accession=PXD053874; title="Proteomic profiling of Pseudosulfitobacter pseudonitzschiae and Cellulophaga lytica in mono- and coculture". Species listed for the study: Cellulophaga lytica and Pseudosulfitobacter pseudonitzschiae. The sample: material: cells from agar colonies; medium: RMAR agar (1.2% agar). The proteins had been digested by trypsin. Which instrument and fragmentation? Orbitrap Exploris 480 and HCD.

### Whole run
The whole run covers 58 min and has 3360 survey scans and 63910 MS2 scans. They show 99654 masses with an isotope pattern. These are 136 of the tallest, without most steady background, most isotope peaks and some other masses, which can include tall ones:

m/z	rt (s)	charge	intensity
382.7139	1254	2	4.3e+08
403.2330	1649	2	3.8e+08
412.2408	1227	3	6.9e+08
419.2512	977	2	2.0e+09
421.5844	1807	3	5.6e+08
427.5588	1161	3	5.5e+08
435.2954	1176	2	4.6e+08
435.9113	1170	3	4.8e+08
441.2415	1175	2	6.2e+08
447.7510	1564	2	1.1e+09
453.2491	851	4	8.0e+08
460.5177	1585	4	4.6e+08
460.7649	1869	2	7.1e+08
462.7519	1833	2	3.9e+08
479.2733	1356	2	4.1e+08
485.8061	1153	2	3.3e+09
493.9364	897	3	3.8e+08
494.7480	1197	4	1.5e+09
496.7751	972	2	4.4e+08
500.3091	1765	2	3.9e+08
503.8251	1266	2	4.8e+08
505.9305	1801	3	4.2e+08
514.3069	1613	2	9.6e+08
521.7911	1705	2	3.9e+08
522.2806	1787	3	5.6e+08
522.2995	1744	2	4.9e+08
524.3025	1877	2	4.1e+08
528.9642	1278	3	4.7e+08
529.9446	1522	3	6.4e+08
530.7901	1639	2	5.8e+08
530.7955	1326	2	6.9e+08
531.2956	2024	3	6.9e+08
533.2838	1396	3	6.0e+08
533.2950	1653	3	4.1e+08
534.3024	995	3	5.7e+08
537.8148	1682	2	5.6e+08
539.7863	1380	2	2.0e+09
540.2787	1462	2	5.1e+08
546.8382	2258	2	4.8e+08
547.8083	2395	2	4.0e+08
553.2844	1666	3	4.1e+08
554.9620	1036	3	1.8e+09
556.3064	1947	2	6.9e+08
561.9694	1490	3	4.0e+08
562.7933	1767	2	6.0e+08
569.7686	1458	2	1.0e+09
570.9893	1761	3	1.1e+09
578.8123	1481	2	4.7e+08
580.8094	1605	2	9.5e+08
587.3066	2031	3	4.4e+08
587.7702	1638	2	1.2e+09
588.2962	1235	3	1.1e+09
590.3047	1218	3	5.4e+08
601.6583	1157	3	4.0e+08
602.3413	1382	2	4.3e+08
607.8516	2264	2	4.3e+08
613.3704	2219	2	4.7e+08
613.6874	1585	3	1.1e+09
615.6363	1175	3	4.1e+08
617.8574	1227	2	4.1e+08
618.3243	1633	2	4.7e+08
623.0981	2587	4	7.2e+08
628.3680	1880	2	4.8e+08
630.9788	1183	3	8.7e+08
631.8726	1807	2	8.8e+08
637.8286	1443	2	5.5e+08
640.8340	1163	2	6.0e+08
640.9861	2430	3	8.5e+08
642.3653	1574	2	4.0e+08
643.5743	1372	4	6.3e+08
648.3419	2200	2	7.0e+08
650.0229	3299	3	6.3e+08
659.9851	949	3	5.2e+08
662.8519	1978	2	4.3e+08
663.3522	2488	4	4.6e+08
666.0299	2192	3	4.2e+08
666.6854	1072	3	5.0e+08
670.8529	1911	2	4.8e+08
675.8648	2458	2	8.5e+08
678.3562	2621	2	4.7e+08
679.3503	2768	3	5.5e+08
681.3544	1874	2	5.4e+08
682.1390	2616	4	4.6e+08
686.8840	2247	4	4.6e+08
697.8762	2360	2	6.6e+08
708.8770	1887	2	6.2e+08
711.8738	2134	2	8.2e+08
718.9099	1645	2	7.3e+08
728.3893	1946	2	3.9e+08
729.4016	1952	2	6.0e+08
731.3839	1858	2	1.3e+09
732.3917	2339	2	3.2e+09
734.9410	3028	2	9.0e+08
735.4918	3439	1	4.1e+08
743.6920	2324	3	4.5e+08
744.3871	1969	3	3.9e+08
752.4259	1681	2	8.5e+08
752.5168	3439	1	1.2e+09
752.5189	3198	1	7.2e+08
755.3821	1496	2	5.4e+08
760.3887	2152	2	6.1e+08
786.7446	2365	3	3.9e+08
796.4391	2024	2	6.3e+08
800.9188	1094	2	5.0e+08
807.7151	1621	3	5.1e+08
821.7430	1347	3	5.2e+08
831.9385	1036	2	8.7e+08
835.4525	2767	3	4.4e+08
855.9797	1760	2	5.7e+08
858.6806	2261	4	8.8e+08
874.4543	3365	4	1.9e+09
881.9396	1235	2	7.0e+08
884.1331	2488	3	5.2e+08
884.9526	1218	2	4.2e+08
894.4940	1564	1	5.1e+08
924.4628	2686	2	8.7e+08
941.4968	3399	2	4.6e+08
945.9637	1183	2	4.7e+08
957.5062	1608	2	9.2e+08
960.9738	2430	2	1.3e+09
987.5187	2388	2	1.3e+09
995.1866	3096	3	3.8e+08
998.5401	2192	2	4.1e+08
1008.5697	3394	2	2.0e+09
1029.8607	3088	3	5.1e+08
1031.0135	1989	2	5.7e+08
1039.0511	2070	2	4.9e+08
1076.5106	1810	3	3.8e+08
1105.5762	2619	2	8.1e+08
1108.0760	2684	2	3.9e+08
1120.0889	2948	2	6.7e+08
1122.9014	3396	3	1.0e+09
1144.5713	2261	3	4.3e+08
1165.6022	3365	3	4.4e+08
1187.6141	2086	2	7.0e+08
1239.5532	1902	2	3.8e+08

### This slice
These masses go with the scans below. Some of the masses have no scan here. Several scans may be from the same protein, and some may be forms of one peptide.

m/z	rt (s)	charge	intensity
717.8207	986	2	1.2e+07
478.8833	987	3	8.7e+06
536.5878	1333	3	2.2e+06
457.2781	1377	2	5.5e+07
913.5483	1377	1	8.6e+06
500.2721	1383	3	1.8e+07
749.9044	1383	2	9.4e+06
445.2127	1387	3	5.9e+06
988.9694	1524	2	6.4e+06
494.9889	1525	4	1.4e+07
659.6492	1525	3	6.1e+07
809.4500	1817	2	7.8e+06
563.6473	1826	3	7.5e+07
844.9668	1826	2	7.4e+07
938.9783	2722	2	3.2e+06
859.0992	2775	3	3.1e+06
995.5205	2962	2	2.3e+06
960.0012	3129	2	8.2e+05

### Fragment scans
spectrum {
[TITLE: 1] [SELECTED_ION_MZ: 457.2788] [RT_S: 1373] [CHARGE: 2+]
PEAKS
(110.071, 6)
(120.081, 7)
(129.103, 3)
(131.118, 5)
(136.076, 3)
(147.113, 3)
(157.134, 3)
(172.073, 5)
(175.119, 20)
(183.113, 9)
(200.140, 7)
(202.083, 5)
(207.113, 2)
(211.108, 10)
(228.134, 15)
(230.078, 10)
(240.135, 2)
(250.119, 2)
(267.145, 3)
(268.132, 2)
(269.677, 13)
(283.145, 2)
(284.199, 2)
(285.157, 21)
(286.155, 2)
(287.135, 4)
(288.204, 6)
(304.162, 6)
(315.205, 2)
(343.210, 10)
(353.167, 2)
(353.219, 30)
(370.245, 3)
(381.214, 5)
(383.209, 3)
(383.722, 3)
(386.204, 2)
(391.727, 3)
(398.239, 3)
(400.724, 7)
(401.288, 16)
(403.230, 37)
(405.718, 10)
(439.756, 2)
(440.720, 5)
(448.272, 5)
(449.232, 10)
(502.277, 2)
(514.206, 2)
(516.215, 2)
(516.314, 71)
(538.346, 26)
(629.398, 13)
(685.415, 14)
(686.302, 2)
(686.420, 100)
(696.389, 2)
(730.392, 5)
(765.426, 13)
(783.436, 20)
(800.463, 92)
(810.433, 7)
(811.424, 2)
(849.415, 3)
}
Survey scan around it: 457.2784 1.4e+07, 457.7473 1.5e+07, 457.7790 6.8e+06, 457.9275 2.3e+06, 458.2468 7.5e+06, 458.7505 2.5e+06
First choice: INGLIVER (very strong)
Source protein: Glutaryl-CoA dehydrogenase (Celly_1694, F0RAW2)
Peak labels:
  175.119 y1
  304.162 y2
  403.230 y3
  516.314 y4
  629.398 y5
  315.205 y5^2
  686.420 y6
  800.463 y7
  228.134 b2
  285.157 b3
  398.239 b4
  286.155 y2-H2O
  287.135 y2-NH3
  386.204 y3-NH3
  783.436 y7-NH3
  391.727 y7-H2O^2
  211.108 b2-NH3
  267.145 b3-H2O
  268.132 b3-NH3
  381.214 b4-NH3
  200.140 a2
  370.245 a4
  448.272 precursor-H2O^2
  172.073 int(NG)
  284.199 int(GLI)
Probable second peptide in the scan: NDFHLLR, charge 2, m/z 457.75; its peaks: b2 230.078, y2 288.204, y3 401.288, b4 514.206, y4 538.346, y5 685.415

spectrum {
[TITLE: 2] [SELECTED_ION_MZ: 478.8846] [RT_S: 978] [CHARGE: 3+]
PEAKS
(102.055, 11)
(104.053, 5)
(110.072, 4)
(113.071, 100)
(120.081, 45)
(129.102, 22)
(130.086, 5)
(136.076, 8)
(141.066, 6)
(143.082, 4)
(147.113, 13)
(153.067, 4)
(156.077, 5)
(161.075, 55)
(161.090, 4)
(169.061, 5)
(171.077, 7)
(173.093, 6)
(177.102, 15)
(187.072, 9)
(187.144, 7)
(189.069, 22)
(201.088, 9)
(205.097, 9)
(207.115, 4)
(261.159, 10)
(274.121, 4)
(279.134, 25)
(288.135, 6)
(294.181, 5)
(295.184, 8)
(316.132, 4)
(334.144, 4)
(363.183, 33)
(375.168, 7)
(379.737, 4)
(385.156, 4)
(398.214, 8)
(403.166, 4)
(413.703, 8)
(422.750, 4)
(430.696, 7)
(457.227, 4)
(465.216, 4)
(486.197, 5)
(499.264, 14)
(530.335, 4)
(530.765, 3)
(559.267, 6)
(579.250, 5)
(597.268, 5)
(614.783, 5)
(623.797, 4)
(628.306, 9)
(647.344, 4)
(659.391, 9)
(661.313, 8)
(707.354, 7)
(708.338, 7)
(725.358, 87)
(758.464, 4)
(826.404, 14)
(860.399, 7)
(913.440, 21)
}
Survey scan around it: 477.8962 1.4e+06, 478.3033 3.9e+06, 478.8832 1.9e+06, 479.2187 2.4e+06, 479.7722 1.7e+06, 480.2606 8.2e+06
First choice: GMEGFSTPETHNK (very strong)
Source protein: Glutaryl-CoA dehydrogenase (Celly_1694, F0RAW2)
Peak labels:
  147.113 y1
  261.159 y2
  398.214 y3
  499.264 y4
  628.306 y5
  725.358 y6
  363.183 y6^2
  826.404 y7
  413.703 y7^2
  913.440 y8
  457.227 y8^2
  530.765 y9^2
  559.267 y10^2
  623.797 y11^2
  189.069 b2
  129.102 y1-H2O
  130.086 y1-NH3
  707.354 y6-H2O
  708.338 y6-NH3
  614.783 y11-H2O^2
  161.075 a2
  169.061 int(EG-H2O)
  177.102 int(GF-CO)
  187.072 int(EG)
  205.097 int(GF)
  579.250 int(PETHN)
  102.055 imm E
  104.053 imm M
  110.072 imm H
  120.081 imm F

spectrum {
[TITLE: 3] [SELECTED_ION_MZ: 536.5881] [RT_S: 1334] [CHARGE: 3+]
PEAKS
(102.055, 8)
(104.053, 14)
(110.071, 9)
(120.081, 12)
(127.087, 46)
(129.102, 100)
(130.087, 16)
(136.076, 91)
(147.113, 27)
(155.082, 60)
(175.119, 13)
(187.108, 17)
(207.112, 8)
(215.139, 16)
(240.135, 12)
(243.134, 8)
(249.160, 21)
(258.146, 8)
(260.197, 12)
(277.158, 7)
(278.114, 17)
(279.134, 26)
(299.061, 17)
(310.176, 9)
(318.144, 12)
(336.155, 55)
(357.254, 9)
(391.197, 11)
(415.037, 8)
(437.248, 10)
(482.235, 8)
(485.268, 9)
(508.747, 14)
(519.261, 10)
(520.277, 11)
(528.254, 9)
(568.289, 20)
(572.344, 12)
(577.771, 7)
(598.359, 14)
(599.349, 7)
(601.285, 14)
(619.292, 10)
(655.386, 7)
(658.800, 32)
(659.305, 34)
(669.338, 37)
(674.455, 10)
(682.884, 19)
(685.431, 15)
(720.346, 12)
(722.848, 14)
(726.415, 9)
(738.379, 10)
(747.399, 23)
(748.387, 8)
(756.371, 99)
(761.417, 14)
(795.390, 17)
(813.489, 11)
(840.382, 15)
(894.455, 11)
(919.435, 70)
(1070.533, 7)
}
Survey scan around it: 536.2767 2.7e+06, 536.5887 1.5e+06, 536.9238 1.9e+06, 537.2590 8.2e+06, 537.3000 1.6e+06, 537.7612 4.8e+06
First choice: YKDMGDHYLLN[Ammonia-loss]GAK (weak)
Source protein: Glutaryl-CoA dehydrogenase (Celly_1694, F0RAW2), if the peptide is right
Peak labels:
  147.113 y1
  485.268 y5
  598.359 y6
  761.417 y7
  1070.533 y10
  601.285 y11^2
  658.800 y12^2
  722.848 y13^2
  482.235 y13^3
  129.102 y1-H2O
  130.087 y1-NH3
  258.146 y3-NH3
  104.053 imm M
  110.071 imm H
  136.076 imm Y
  659.305 y12^2 13C

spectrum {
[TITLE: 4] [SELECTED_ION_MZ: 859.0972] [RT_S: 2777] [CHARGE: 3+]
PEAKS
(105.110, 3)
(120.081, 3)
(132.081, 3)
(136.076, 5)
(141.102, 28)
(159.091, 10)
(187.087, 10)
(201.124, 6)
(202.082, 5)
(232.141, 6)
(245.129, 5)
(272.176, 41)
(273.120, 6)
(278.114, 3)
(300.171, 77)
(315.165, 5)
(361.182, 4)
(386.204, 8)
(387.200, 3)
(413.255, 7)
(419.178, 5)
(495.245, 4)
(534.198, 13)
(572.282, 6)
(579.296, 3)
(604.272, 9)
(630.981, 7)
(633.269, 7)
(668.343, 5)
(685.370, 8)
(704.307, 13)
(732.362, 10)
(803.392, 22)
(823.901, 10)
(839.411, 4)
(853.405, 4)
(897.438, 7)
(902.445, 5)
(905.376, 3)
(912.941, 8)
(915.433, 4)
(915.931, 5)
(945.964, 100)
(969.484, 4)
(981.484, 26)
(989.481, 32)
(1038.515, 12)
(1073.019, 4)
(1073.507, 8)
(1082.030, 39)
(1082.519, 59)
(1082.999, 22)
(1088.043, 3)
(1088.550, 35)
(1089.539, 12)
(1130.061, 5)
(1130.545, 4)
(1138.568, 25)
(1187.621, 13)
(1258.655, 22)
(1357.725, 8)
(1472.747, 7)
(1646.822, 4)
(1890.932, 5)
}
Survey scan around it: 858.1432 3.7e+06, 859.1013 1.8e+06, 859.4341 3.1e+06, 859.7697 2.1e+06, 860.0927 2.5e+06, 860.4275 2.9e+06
First choice: LWISNAPFC[+71.0371]DVAVVWAKNEEGR (strong)
Source protein: Glutaryl-CoA dehydrogenase (Celly_1694, F0RAW2)
Peak labels:
  232.141 y2
  361.182 y3
  604.272 y5
  732.362 y6
  803.392 y7
  989.481 y8
  495.245 y8^2
  1088.550 y9
  1187.621 y10
  1258.655 y11
  1357.725 y12
  1472.747 y13
  823.901 y14^2
  897.438 y15^2
  1890.932 y16
  945.964 y16^2
  981.484 y17^2
  1038.515 y18^2
  1082.030 y19^2
  1138.568 y20^2
  300.171 b2
  413.255 b3
  685.370 b6
  1073.019 y19-H2O^2
  1073.507 y19-NH3^2
  1130.061 y20-NH3^2
  668.343 b6-NH3
  272.176 a2
  201.124 int(IS)
  202.082 int(SN)
  245.129 int(PF)
  273.120 int(SNA)
  315.165 int(ISN)
  386.204 int(ISNA)
  387.200 int(WIS)
  419.178 int(PFC[+71.0371])
  633.269 int(PFC[+71.0371]DV)
  704.307 int(PFC[+71.0371]DVA)
  120.081 imm F
  159.091 imm W

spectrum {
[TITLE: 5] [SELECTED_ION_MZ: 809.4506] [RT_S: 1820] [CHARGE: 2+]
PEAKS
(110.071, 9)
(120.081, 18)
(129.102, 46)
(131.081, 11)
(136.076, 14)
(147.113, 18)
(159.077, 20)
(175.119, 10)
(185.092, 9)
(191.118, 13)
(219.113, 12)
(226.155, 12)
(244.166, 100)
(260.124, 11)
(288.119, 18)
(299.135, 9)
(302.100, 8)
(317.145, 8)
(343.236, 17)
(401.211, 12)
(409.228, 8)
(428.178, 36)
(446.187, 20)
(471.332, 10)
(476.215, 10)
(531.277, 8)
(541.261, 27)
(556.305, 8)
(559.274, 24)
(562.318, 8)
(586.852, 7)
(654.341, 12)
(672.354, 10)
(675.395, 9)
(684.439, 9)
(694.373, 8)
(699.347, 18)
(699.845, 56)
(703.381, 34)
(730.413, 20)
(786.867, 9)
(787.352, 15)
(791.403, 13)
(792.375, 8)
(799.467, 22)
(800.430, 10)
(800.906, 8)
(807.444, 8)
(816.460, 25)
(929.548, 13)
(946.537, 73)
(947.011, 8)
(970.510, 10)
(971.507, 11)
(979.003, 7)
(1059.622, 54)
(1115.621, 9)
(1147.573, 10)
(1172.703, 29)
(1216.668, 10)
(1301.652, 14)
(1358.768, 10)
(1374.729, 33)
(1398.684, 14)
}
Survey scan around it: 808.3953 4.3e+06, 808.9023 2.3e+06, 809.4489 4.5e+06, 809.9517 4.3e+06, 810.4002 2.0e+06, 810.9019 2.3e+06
First choice: SATGELIFDNVKVPK (very strong)
Source protein: Glutaryl-CoA dehydrogenase (Celly_1694, F0RAW2)
Peak labels:
  147.113 y1
  244.166 y2
  343.236 y3
  471.332 y4
  684.439 y6
  799.467 y7
  946.537 y8
  1059.622 y9
  1172.703 y10
  586.852 y10^2
  1358.768 y12
  730.413 y13^2
  159.077 b2
  260.124 b3
  317.145 b4
  446.187 b5
  559.274 b6
  672.354 b7
  1147.573 b11
  1374.729 b13
  129.102 y1-H2O
  226.155 y2-H2O
  299.135 b4-H2O
  428.178 b5-H2O
  541.261 b6-H2O
  654.341 b7-H2O
  131.081 a2
  531.277 a6
  288.119 int(TGE)
  476.215 int(FDNV)
  120.081 imm F

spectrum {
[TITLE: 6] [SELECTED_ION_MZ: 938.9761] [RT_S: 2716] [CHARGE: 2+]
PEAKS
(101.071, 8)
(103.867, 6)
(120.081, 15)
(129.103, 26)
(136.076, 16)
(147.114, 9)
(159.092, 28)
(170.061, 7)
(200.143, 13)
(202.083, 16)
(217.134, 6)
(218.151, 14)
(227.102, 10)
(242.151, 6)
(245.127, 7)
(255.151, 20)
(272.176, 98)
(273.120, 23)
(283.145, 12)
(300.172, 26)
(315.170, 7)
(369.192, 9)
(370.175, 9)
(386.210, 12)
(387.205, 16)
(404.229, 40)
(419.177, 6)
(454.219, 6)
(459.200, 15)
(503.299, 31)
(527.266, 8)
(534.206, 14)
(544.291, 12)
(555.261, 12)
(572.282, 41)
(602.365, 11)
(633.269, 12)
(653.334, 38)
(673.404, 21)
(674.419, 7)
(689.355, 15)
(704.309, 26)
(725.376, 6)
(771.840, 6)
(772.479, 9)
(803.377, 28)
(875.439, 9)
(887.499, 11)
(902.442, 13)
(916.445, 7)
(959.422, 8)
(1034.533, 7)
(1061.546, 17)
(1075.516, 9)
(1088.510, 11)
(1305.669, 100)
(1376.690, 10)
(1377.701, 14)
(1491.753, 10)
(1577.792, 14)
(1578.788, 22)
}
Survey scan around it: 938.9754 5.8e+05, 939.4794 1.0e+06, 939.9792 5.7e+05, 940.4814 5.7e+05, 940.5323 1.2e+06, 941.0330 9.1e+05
First choice: WISNAPFC[+71.0371]DVAVVWAK (strong)
Source protein: Glutaryl-CoA dehydrogenase (Celly_1694, F0RAW2)
Peak labels:
  147.114 y1
  218.151 y2
  404.229 y3
  503.299 y4
  602.365 y5
  673.404 y6
  772.479 y7
  887.499 y8
  1061.546 y9
  1305.669 y11
  653.334 y11^2
  1376.690 y12
  1577.792 y14
  300.172 b2
  387.205 b3
  572.282 b5
  129.103 y1-H2O
  369.192 b3-H2O
  555.261 b5-NH3
  272.176 a2
  544.291 a5
  202.083 int(SN)
  217.134 int(PF-CO)
  245.127 int(PF)
  273.120 int(SNA)
  370.175 int(SNAP)
  419.177 int(PFC[+71.0371])
  534.206 int(PFC[+71.0371]D)
  633.269 int(PFC[+71.0371]DV)
  704.309 int(PFC[+71.0371]DVA)
  120.081 imm F
  159.092 imm W
  1377.701 y12 13C
  1578.788 y14 13C

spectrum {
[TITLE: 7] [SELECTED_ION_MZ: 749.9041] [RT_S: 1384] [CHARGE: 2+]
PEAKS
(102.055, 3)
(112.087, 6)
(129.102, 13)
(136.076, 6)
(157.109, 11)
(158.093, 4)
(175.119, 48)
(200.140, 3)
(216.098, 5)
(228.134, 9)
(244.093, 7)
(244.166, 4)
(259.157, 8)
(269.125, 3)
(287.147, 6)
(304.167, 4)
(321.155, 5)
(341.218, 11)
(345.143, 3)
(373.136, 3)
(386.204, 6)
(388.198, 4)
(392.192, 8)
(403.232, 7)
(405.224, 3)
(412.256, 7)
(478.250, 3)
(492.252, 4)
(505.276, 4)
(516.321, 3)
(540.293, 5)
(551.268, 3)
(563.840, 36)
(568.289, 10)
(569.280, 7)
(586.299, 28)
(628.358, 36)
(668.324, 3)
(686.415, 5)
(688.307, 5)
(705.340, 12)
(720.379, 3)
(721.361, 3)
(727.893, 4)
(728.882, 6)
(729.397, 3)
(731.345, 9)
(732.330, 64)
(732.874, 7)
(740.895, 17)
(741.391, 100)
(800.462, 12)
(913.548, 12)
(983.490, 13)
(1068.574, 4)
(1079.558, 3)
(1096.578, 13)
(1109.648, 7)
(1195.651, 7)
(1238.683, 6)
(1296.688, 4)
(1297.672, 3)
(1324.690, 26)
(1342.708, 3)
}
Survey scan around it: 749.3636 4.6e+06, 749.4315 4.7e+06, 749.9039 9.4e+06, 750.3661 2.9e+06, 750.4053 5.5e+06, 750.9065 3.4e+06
Compared with scan 1, the neutral mass is about 585.25 Da heavier. The peaks in common include scan 1's y1, y2, y3, y4, y6 and y7. Moved by the same mass: scan 1's b4 to 983.490 (b9 here).
First choice: NEEGRINGLIVER (very strong)
Source protein: Glutaryl-CoA dehydrogenase (Celly_1694, F0RAW2)
Peak labels:
  175.119 y1
  304.167 y2
  403.232 y3
  516.321 y4
  686.415 y6
  800.462 y7
  913.548 y8
  563.840 y10^2
  628.358 y11^2
  244.093 b2
  373.136 b3
  983.490 b9
  492.252 b9^2
  1096.578 b10
  1195.651 b11
  1324.690 b12
  157.109 y1-H2O
  158.093 y1-NH3
  386.204 y3-NH3
  1109.648 y10-NH3
  1238.683 y11-NH3
  1079.558 b10-NH3
  216.098 a2
  345.143 a3
  1296.688 a12
  740.895 precursor-H2O^2
  741.391 precursor-NH3^2
  200.140 int(IN-CO)
  228.134 int(IN)
  102.055 imm E
  112.087 imm R-NH3

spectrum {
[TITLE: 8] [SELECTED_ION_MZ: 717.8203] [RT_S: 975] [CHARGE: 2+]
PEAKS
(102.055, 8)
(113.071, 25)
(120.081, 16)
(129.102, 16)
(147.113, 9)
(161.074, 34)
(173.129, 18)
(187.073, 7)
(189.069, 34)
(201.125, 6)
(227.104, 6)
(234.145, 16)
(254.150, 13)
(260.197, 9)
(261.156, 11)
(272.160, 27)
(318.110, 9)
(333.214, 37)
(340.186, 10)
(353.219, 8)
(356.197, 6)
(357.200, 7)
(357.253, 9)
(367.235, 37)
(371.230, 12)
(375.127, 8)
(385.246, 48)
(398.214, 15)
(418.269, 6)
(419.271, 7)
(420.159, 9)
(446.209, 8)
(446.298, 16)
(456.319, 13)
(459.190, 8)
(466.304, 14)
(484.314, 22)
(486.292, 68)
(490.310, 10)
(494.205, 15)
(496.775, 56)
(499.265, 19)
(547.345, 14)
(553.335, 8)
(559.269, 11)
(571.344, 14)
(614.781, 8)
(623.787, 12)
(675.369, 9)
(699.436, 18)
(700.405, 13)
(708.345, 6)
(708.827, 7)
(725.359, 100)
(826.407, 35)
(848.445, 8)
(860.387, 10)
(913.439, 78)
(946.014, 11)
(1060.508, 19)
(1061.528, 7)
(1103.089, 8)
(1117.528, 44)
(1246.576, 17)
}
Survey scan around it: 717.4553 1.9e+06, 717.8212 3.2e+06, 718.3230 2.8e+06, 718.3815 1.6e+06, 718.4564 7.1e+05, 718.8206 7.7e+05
Same neutral mass as scan 2, in a different charge state and at about the same time. The peaks in common include scan 2's y2, y3, y4, y6, y7, y8, y10^2 and y11^2.
First choice: GMEGFSTPETHNK (very strong)
Source protein: Glutaryl-CoA dehydrogenase (Celly_1694, F0RAW2)
Peak labels:
  147.113 y1
  261.156 y2
  398.214 y3
  499.265 y4
  725.359 y6
  826.407 y7
  913.439 y8
  1060.508 y9
  1117.528 y10
  559.269 y10^2
  1246.576 y11
  623.787 y11^2
  189.069 b2
  318.110 b3
  129.102 y1-H2O
  614.781 y11-H2O^2
  161.074 a2
  187.073 int(EG)
  227.104 int(PE)
  102.055 imm E
  120.081 imm F

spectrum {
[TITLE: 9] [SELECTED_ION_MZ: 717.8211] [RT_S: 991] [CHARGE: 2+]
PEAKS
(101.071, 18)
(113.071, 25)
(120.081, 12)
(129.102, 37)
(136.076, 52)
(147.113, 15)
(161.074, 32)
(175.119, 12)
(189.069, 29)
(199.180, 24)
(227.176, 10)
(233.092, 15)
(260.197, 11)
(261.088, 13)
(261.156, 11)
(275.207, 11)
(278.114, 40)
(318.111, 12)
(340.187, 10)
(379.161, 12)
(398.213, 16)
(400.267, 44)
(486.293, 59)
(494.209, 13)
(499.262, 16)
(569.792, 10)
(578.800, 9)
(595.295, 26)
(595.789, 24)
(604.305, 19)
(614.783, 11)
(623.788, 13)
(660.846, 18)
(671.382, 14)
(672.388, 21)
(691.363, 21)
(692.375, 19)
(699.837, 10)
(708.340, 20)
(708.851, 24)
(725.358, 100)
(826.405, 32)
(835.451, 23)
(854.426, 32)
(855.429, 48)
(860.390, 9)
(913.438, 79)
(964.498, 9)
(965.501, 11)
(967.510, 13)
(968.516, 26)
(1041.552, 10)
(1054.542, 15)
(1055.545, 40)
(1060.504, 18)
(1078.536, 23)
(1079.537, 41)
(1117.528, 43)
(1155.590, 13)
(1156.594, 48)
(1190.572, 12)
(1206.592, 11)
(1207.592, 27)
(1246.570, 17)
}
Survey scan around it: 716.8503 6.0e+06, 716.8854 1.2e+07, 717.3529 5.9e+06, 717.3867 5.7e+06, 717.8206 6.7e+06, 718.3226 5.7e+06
Same precursor as scan 8 and at about the same time. Recurring here: scan 8's y4, y6, y7, y8, y9, y10, y11 and y11^2.
First choice: GMEGFSTPETHNK (very strong)
Source protein: Glutaryl-CoA dehydrogenase (Celly_1694, F0RAW2)
Peak labels:
  147.113 y1
  261.156 y2
  398.213 y3
  499.262 y4
  725.358 y6
  826.405 y7
  913.438 y8
  1060.504 y9
  1117.528 y10
  1246.570 y11
  623.788 y11^2
  189.069 b2
  318.111 b3
  129.102 y1-H2O
  614.783 y11-H2O^2
  161.074 a2
  120.081 imm F
Probable second peptide in the scan: YNTSLYSDDVKK, charge 2, m/z 716.85; its peaks: y2 275.207, b2 278.114, b3 379.161, y6 691.363, y7 854.426, y8 967.510, y9 1054.542, y10 1155.590

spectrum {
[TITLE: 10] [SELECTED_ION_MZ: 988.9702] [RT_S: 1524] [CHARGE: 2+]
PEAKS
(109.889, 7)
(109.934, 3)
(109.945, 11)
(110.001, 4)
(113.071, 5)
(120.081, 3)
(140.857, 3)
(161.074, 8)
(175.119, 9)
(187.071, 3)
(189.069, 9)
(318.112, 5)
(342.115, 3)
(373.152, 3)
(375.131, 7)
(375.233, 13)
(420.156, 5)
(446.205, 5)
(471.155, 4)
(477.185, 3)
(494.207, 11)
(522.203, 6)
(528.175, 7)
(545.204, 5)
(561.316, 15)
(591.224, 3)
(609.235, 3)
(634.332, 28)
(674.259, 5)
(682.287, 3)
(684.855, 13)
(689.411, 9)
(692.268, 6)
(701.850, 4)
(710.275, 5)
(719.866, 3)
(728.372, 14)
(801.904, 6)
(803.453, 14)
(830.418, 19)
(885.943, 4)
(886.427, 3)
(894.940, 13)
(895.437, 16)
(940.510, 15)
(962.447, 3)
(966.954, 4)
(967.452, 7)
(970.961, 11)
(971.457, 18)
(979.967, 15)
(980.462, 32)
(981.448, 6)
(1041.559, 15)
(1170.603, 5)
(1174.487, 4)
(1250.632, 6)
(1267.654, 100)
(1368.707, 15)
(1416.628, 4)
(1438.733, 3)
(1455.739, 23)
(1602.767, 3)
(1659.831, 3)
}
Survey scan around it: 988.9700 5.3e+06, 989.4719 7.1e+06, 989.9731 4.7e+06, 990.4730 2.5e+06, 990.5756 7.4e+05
Relative to scan 2, this peptide measures about 542.29 Da heavier. Shared peaks include scan 2's b2. Shifted by that mass: that scan's y1 to 689.411 (y5 here), y2 to 803.453 (y6 here), y3 to 940.510 (y7 here), y4 to 1041.559 (y8 here), y5 to 1170.603 (y9 here).
First choice: GMEGFSTPETHNKWSLR (very strong)
Source protein: Glutaryl-CoA dehydrogenase (Celly_1694, F0RAW2)
Peak labels:
  175.119 y1
  375.233 y3
  561.316 y4
  689.411 y5
  803.453 y6
  940.510 y7
  1041.559 y8
  1170.603 y9
  1267.654 y10
  634.332 y10^2
  1368.707 y11
  684.855 y11^2
  1455.739 y12
  728.372 y12^2
  801.904 y13^2
  1659.831 y14
  830.418 y14^2
  894.940 y15^2
  189.069 b2
  318.112 b3
  375.131 b4
  522.203 b5
  609.235 b6
  710.275 b7
  1174.487 b11
  1416.628 b13
  1250.632 y10-NH3
  719.866 y12-NH3^2
  886.427 y15-NH3^2
  591.224 b6-H2O
  692.268 b7-H2O
  161.074 a2
  494.207 a5
  682.287 a7
  979.967 precursor-H2O^2
  980.462 precursor-NH3^2
  187.071 int(EG)
  120.081 imm F
  895.437 y15^2 13C

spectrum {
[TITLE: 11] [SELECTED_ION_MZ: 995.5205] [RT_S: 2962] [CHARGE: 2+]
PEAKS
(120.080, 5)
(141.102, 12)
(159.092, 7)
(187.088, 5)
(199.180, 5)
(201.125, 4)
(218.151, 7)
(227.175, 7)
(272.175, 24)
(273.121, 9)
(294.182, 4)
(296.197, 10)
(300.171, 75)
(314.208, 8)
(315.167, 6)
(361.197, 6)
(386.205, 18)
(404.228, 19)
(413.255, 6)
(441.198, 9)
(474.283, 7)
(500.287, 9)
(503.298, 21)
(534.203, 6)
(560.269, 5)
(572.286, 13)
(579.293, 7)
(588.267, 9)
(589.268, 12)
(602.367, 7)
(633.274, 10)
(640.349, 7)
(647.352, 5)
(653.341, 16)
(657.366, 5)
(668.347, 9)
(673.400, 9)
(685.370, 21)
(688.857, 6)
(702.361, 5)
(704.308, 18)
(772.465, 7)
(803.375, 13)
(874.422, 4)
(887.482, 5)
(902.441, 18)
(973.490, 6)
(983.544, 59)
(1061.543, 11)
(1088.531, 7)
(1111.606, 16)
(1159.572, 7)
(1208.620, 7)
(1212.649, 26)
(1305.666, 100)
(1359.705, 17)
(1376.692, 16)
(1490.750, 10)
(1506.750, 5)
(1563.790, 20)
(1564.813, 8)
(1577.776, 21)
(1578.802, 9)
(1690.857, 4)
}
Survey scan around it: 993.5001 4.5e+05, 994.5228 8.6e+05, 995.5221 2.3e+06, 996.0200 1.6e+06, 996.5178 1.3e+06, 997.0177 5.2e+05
Relative to scan 6, the neutral mass is about 113.09 Da heavier. Recurring here: that scan's y5, y6, y7, y9, y11, y11^2, y12 and y14. Shifted by that mass: scan 6's b2 to 413.255 (b3 here), b3 to 500.287 (b4 here), b5 to 685.370 (b6 here).
First choice: LWISNAPFC[+71.0371]DVAVVWAK (strong)
Source protein: Glutaryl-CoA dehydrogenase (Celly_1694, F0RAW2)
Peak labels:
  218.151 y2
  404.228 y3
  503.298 y4
  602.367 y5
  673.400 y6
  772.465 y7
  1061.543 y9
  1208.620 y10
  1305.666 y11
  653.341 y11^2
  1376.692 y12
  688.857 y12^2
  1490.750 y13
  1577.776 y14
  1690.857 y15
  300.171 b2
  413.255 b3
  500.287 b4
  685.370 b6
  201.125 y2-NH3
  668.347 b6-NH3
  272.175 a2
  273.121 int(SNA)
  315.167 int(ISN)
  386.205 int(ISNA)
  534.203 int(PFC[+71.0371]D)
  633.274 int(PFC[+71.0371]DV)
  704.308 int(PFC[+71.0371]DVA)
  120.080 imm F
  159.092 imm W
Probable second peptide in the scan: LLSIGFFTQPNQAVIWR, charge 2, m/z 995.56; its peaks: b2 227.175, b3 314.208, y2 361.197, y3 474.283, y8 983.544, y9 1111.606, y10 1212.649

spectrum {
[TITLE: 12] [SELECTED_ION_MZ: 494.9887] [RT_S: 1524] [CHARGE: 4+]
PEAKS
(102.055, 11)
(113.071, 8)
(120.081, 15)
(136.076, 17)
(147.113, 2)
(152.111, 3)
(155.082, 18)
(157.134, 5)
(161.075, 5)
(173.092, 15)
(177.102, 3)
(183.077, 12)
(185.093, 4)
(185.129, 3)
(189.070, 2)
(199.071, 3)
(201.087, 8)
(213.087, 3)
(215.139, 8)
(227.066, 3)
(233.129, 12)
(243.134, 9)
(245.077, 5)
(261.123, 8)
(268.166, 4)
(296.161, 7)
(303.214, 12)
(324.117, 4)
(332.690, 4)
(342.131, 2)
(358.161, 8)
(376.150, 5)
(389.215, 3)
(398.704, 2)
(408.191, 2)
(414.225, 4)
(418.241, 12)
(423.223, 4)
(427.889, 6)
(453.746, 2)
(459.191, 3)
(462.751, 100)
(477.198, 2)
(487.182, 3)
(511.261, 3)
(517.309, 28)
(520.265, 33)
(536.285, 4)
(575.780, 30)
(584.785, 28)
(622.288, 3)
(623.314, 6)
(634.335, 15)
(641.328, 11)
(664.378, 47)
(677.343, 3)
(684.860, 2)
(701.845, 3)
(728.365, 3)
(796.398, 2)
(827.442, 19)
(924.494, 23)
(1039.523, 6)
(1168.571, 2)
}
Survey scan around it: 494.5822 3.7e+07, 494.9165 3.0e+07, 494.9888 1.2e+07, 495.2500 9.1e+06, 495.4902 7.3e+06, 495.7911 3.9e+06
The same neutral mass as scan 10, at another charge and at about the same time. Shared peaks include that scan's b2, y10^2, y11^2 and y12^2.
First choice: GMEGFSTPETHNKWSLR (strong)
Source protein: Glutaryl-CoA dehydrogenase (Celly_1694, F0RAW2)
Peak labels:
  634.335 y10^2
  423.223 y10^3
  684.860 y11^2
  728.365 y12^2
  189.070 b2
  161.075 a2
  102.055 imm E
  120.081 imm F

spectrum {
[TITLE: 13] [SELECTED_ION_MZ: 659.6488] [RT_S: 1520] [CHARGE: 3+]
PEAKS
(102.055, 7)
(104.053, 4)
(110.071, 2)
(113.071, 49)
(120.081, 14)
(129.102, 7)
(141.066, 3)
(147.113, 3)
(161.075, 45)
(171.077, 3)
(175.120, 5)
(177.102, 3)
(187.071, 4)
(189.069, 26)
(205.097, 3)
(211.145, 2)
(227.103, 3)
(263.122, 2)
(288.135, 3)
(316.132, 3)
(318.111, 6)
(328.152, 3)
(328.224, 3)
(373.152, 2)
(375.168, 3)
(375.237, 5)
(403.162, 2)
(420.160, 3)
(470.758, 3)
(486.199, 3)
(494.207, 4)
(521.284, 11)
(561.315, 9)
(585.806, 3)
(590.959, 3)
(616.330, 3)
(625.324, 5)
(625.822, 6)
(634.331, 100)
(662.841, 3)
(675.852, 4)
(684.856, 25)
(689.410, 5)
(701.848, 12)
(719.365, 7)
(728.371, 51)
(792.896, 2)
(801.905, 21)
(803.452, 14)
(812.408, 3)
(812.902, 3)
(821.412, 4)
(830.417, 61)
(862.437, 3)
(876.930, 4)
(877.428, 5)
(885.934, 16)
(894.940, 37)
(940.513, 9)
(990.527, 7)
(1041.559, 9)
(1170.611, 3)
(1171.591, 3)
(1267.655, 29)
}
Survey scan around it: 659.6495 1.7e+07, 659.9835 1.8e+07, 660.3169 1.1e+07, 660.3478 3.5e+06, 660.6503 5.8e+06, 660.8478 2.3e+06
Same neutral mass as scan 12, at another charge and at about the same time. Shared peaks include scan 12's b2, y10^2, y11^2 and y12^2.
First choice: GMEGFSTPETHNKWSLR (very strong)
Source protein: Glutaryl-CoA dehydrogenase (Celly_1694, F0RAW2)
Peak labels:
  175.120 y1
  375.237 y3
  561.315 y4
  689.410 y5
  803.452 y6
  940.513 y7
  470.758 y7^2
  1041.559 y8
  521.284 y8^2
  1170.611 y9
  585.806 y9^2
  1267.655 y10
  634.331 y10^2
  684.856 y11^2
  728.371 y12^2
  801.905 y13^2
  830.417 y14^2
  894.940 y15^2
  189.069 b2
  318.111 b3
  625.324 y10-H2O^2
  625.822 y10-NH3^2
  675.852 y11-H2O^2
  719.365 y12-H2O^2
  792.896 y13-H2O^2
  821.412 y14-H2O^2
  885.934 y15-H2O^2
  161.075 a2
  177.102 int(GF-CO)
  187.071 int(EG)
  205.097 int(GF)
  227.103 int(PE)
  328.152 int(TPE)
  102.055 imm E
  104.053 imm M
  110.071 imm H
  120.081 imm F

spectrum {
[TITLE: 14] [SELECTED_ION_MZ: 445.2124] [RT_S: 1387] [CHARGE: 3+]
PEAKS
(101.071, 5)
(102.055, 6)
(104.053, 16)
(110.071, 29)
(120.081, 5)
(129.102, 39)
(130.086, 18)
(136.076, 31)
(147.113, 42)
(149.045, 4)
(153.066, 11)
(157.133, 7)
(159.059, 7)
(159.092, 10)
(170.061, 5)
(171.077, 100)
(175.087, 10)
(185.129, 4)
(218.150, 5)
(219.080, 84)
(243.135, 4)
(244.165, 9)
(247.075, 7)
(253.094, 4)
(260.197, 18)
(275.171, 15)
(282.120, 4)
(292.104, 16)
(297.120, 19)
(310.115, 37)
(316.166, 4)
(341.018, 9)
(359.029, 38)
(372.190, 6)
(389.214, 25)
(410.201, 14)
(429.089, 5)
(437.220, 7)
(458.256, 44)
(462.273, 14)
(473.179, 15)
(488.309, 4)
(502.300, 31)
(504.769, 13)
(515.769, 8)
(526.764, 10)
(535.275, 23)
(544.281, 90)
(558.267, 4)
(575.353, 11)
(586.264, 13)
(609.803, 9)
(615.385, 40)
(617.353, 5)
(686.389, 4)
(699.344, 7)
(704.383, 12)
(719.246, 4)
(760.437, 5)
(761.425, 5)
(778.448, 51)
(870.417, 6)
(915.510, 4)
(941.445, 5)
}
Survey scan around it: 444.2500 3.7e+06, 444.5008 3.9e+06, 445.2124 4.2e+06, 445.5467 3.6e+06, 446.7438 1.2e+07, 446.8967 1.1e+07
First choice: DMGDHYLLNGAK (very strong)
Source protein: Glutaryl-CoA dehydrogenase (Celly_1694, F0RAW2)
Peak labels:
  147.113 y1
  218.150 y2
  275.171 y3
  389.214 y4
  502.300 y5
  615.385 y6
  778.448 y7
  915.510 y8
  458.256 y8^2
  515.769 y9^2
  544.281 y10^2
  609.803 y11^2
  247.075 b2
  719.246 b6
  129.102 y1-H2O
  130.086 y1-NH3
  372.190 y4-NH3
  761.425 y7-NH3
  535.275 y10-H2O^2
  219.080 a2
  253.094 int(DH)
  310.115 int(GDH)
  473.179 int(GDHY)
  104.053 imm M
  110.071 imm H
  136.076 imm Y

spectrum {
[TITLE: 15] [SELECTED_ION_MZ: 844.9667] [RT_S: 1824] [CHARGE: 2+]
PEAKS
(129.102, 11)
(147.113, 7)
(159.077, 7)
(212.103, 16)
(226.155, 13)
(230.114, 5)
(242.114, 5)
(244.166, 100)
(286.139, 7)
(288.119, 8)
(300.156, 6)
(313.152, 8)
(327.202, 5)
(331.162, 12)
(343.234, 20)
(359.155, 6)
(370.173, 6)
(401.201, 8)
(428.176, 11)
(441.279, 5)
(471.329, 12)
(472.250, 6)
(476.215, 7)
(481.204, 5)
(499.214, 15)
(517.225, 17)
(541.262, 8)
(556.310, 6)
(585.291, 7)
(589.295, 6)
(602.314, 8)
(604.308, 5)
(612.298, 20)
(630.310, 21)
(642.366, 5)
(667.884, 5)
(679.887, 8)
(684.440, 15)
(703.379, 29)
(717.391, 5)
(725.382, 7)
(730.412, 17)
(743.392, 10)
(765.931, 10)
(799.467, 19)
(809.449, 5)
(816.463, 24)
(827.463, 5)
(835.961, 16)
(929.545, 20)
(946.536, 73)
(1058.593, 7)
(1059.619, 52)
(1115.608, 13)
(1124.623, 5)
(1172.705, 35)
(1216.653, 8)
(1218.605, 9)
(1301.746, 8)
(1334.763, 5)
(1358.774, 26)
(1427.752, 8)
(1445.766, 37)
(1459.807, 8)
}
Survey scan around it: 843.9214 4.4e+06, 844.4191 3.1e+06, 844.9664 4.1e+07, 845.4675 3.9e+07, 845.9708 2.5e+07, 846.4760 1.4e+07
Relative to scan 5, the neutral mass is about 71.03 Da heavier. Recurring here: that scan's y4, y6, y7, y8, y9, y10, y12 and y13^2. Moved by the same mass: that scan's b2 to 230.114 (b3 here), b3 to 331.162 (b4 here), b5 to 517.225 (b6 here), b6 to 630.310 (b7 here), b7 to 743.392 (b8 here).
First choice: ASATGELIFDNVKVPK (very strong)
Source protein: Glutaryl-CoA dehydrogenase (Celly_1694, F0RAW2)
Peak labels:
  147.113 y1
  244.166 y2
  343.234 y3
  471.329 y4
  684.440 y6
  799.467 y7
  946.536 y8
  1059.619 y9
  1172.705 y10
  1301.746 y11
  1358.774 y12
  679.887 y12^2
  1459.807 y13
  730.412 y13^2
  765.931 y14^2
  809.449 y15^2
  159.077 b2
  230.114 b3
  331.162 b4
  517.225 b6
  630.310 b7
  743.392 b8
  1218.605 b12
  1445.766 b14
  129.102 y1-H2O
  226.155 y2-H2O
  642.366 y11-H2O^2
  212.103 b3-H2O
  313.152 b4-H2O
  370.173 b5-H2O
  499.214 b6-H2O
  612.298 b7-H2O
  725.382 b8-H2O
  1427.752 b14-H2O
  602.314 a7
  835.961 precursor-H2O^2
  288.119 int(TGE)
  300.156 int(GEL)
  359.155 int(ATGE)
  401.201 int(TGEL)
  441.279 int(NVKV)
  476.215 int(FDNV)

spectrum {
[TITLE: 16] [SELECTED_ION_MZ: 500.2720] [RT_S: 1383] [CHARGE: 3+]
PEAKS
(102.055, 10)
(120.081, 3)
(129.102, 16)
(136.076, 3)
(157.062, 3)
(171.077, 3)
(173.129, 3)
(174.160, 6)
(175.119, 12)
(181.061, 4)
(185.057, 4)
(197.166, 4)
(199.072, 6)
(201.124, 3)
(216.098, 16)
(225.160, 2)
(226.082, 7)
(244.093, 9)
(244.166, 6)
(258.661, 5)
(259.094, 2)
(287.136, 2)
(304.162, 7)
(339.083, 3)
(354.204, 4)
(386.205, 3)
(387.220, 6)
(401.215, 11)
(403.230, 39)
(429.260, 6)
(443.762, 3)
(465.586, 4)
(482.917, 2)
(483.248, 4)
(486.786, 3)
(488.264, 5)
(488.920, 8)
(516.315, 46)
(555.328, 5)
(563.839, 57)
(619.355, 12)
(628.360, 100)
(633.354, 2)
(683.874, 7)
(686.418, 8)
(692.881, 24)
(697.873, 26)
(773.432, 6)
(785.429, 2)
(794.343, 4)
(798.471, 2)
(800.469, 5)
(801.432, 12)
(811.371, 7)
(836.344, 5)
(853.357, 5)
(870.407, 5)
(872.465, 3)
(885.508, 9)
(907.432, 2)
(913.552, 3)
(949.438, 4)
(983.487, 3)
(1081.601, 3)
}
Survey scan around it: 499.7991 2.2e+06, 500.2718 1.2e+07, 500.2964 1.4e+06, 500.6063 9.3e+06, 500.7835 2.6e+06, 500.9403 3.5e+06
Same neutral mass as scan 7, in a different charge state and at about the same time. The peaks in common include scan 7's y2, y3, y4, y6, y7, y8, y10^2 and y11^2.
First choice: NEEGRINGLIVER (very strong)
Source protein: Glutaryl-CoA dehydrogenase (Celly_1694, F0RAW2)
Peak labels:
  175.119 y1
  304.162 y2
  403.230 y3
  516.315 y4
  258.661 y4^2
  686.418 y6
  800.469 y7
  913.552 y8
  563.839 y10^2
  628.360 y11^2
  692.881 y12^2
  244.093 b2
  870.407 b8
  983.487 b9
  287.136 y2-NH3
  386.205 y3-NH3
  555.328 y10-NH3^2
  619.355 y11-H2O^2
  683.874 y12-H2O^2
  226.082 b2-H2O
  483.248 b9-H2O^2
  216.098 a2
  259.094 int(EE)
  102.055 imm E

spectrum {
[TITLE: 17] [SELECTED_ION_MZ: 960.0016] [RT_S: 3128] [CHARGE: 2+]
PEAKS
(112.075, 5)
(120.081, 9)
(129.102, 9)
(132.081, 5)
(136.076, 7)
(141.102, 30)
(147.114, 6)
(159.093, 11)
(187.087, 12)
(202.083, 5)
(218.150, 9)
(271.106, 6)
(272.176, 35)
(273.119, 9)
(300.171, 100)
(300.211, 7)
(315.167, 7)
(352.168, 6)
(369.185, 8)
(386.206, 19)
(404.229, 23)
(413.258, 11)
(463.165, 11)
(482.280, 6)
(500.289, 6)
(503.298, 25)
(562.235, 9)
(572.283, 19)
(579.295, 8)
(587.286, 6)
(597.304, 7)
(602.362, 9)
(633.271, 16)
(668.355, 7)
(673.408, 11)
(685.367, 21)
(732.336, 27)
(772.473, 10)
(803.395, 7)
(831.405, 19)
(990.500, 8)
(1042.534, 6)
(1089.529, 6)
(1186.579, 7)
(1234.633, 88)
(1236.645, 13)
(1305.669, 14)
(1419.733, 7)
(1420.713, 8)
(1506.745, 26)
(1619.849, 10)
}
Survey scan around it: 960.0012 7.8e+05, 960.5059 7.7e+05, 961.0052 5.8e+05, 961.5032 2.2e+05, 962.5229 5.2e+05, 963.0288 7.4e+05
Compared with scan 11, this peptide measures about 71.04 Da lighter. Shared peaks include scan 11's b4, b6, y2, y3, y4, y5, y6 and y7. Moved by the same mass: scan 11's y9 to 990.500, y11 to 1234.633, y12 to 1305.669, y13 to 1419.733, y14 to 1506.745.
First choice: LWISNAPFCDVAVVWAK (strong)
Source protein: Glutaryl-CoA dehydrogenase (Celly_1694, F0RAW2)
Peak labels:
  147.114 y1
  218.150 y2
  404.229 y3
  503.298 y4
  602.362 y5
  673.408 y6
  772.473 y7
  990.500 y9
  1234.633 y11
  1305.669 y12
  1419.733 y13
  1506.745 y14
  1619.849 y15
  300.171 b2
  413.258 b3
  500.289 b4
  685.367 b6
  129.102 y1-H2O
  482.280 b4-H2O
  597.304 b5-NH3
  272.176 a2
  202.083 int(SN)
  273.119 int(SNA)
  315.167 int(ISN)
  386.206 int(ISNA)
  463.165 int(PFCD)
  562.235 int(PFCDV)
  633.271 int(PFCDVA)
  120.081 imm F
  159.093 imm W

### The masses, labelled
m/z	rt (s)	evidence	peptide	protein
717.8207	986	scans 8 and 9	GMEGFSTPETHNK	Glutaryl-CoA dehydrogenase (F0RAW2)
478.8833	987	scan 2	GMEGFSTPETHNK	Glutaryl-CoA dehydrogenase (F0RAW2)
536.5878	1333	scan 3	YKDMGDHYLLN[Ammonia-loss]GAK (uncertain)	Glutaryl-CoA dehydrogenase (F0RAW2), if the peptide is right
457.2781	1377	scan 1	INGLIVER	Glutaryl-CoA dehydrogenase (F0RAW2)
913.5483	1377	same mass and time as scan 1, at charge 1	INGLIVER	Glutaryl-CoA dehydrogenase (F0RAW2)
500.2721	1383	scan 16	NEEGRINGLIVER	Glutaryl-CoA dehydrogenase (F0RAW2)
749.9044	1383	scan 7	NEEGRINGLIVER	Glutaryl-CoA dehydrogenase (F0RAW2)
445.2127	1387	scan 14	DMGDHYLLNGAK	Glutaryl-CoA dehydrogenase (F0RAW2)
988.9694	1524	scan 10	GMEGFSTPETHNKWSLR	Glutaryl-CoA dehydrogenase (F0RAW2)
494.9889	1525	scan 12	GMEGFSTPETHNKWSLR	Glutaryl-CoA dehydrogenase (F0RAW2)
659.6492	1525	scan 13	GMEGFSTPETHNKWSLR	Glutaryl-CoA dehydrogenase (F0RAW2)
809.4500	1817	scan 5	SATGELIFDNVKVPK	Glutaryl-CoA dehydrogenase (F0RAW2)
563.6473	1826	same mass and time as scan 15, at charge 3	ASATGELIFDNVKVPK	Glutaryl-CoA dehydrogenase (F0RAW2)
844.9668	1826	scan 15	ASATGELIFDNVKVPK	Glutaryl-CoA dehydrogenase (F0RAW2)
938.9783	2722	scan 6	WISNAPFC[+71.0371]DVAVVWAK	Glutaryl-CoA dehydrogenase (F0RAW2)
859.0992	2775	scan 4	LWISNAPFC[+71.0371]DVAVVWAKNEEGR	Glutaryl-CoA dehydrogenase (F0RAW2)
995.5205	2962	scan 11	LWISNAPFC[+71.0371]DVAVVWAK	Glutaryl-CoA dehydrogenase (F0RAW2)
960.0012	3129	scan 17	LWISNAPFCDVAVVWAK	Glutaryl-CoA dehydrogenase (F0RAW2)

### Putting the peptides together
- Scans 1, 2, 4, 5, 6, 7, 8, 9, 10, 11, 12, 13, 14, 15, 16 and 17: 10 peptides of Glutaryl-CoA dehydrogenase (Celly_1694, F0RAW2). These scans cover residues 156-230 of its 392 residues. Scan 3 may belong here too.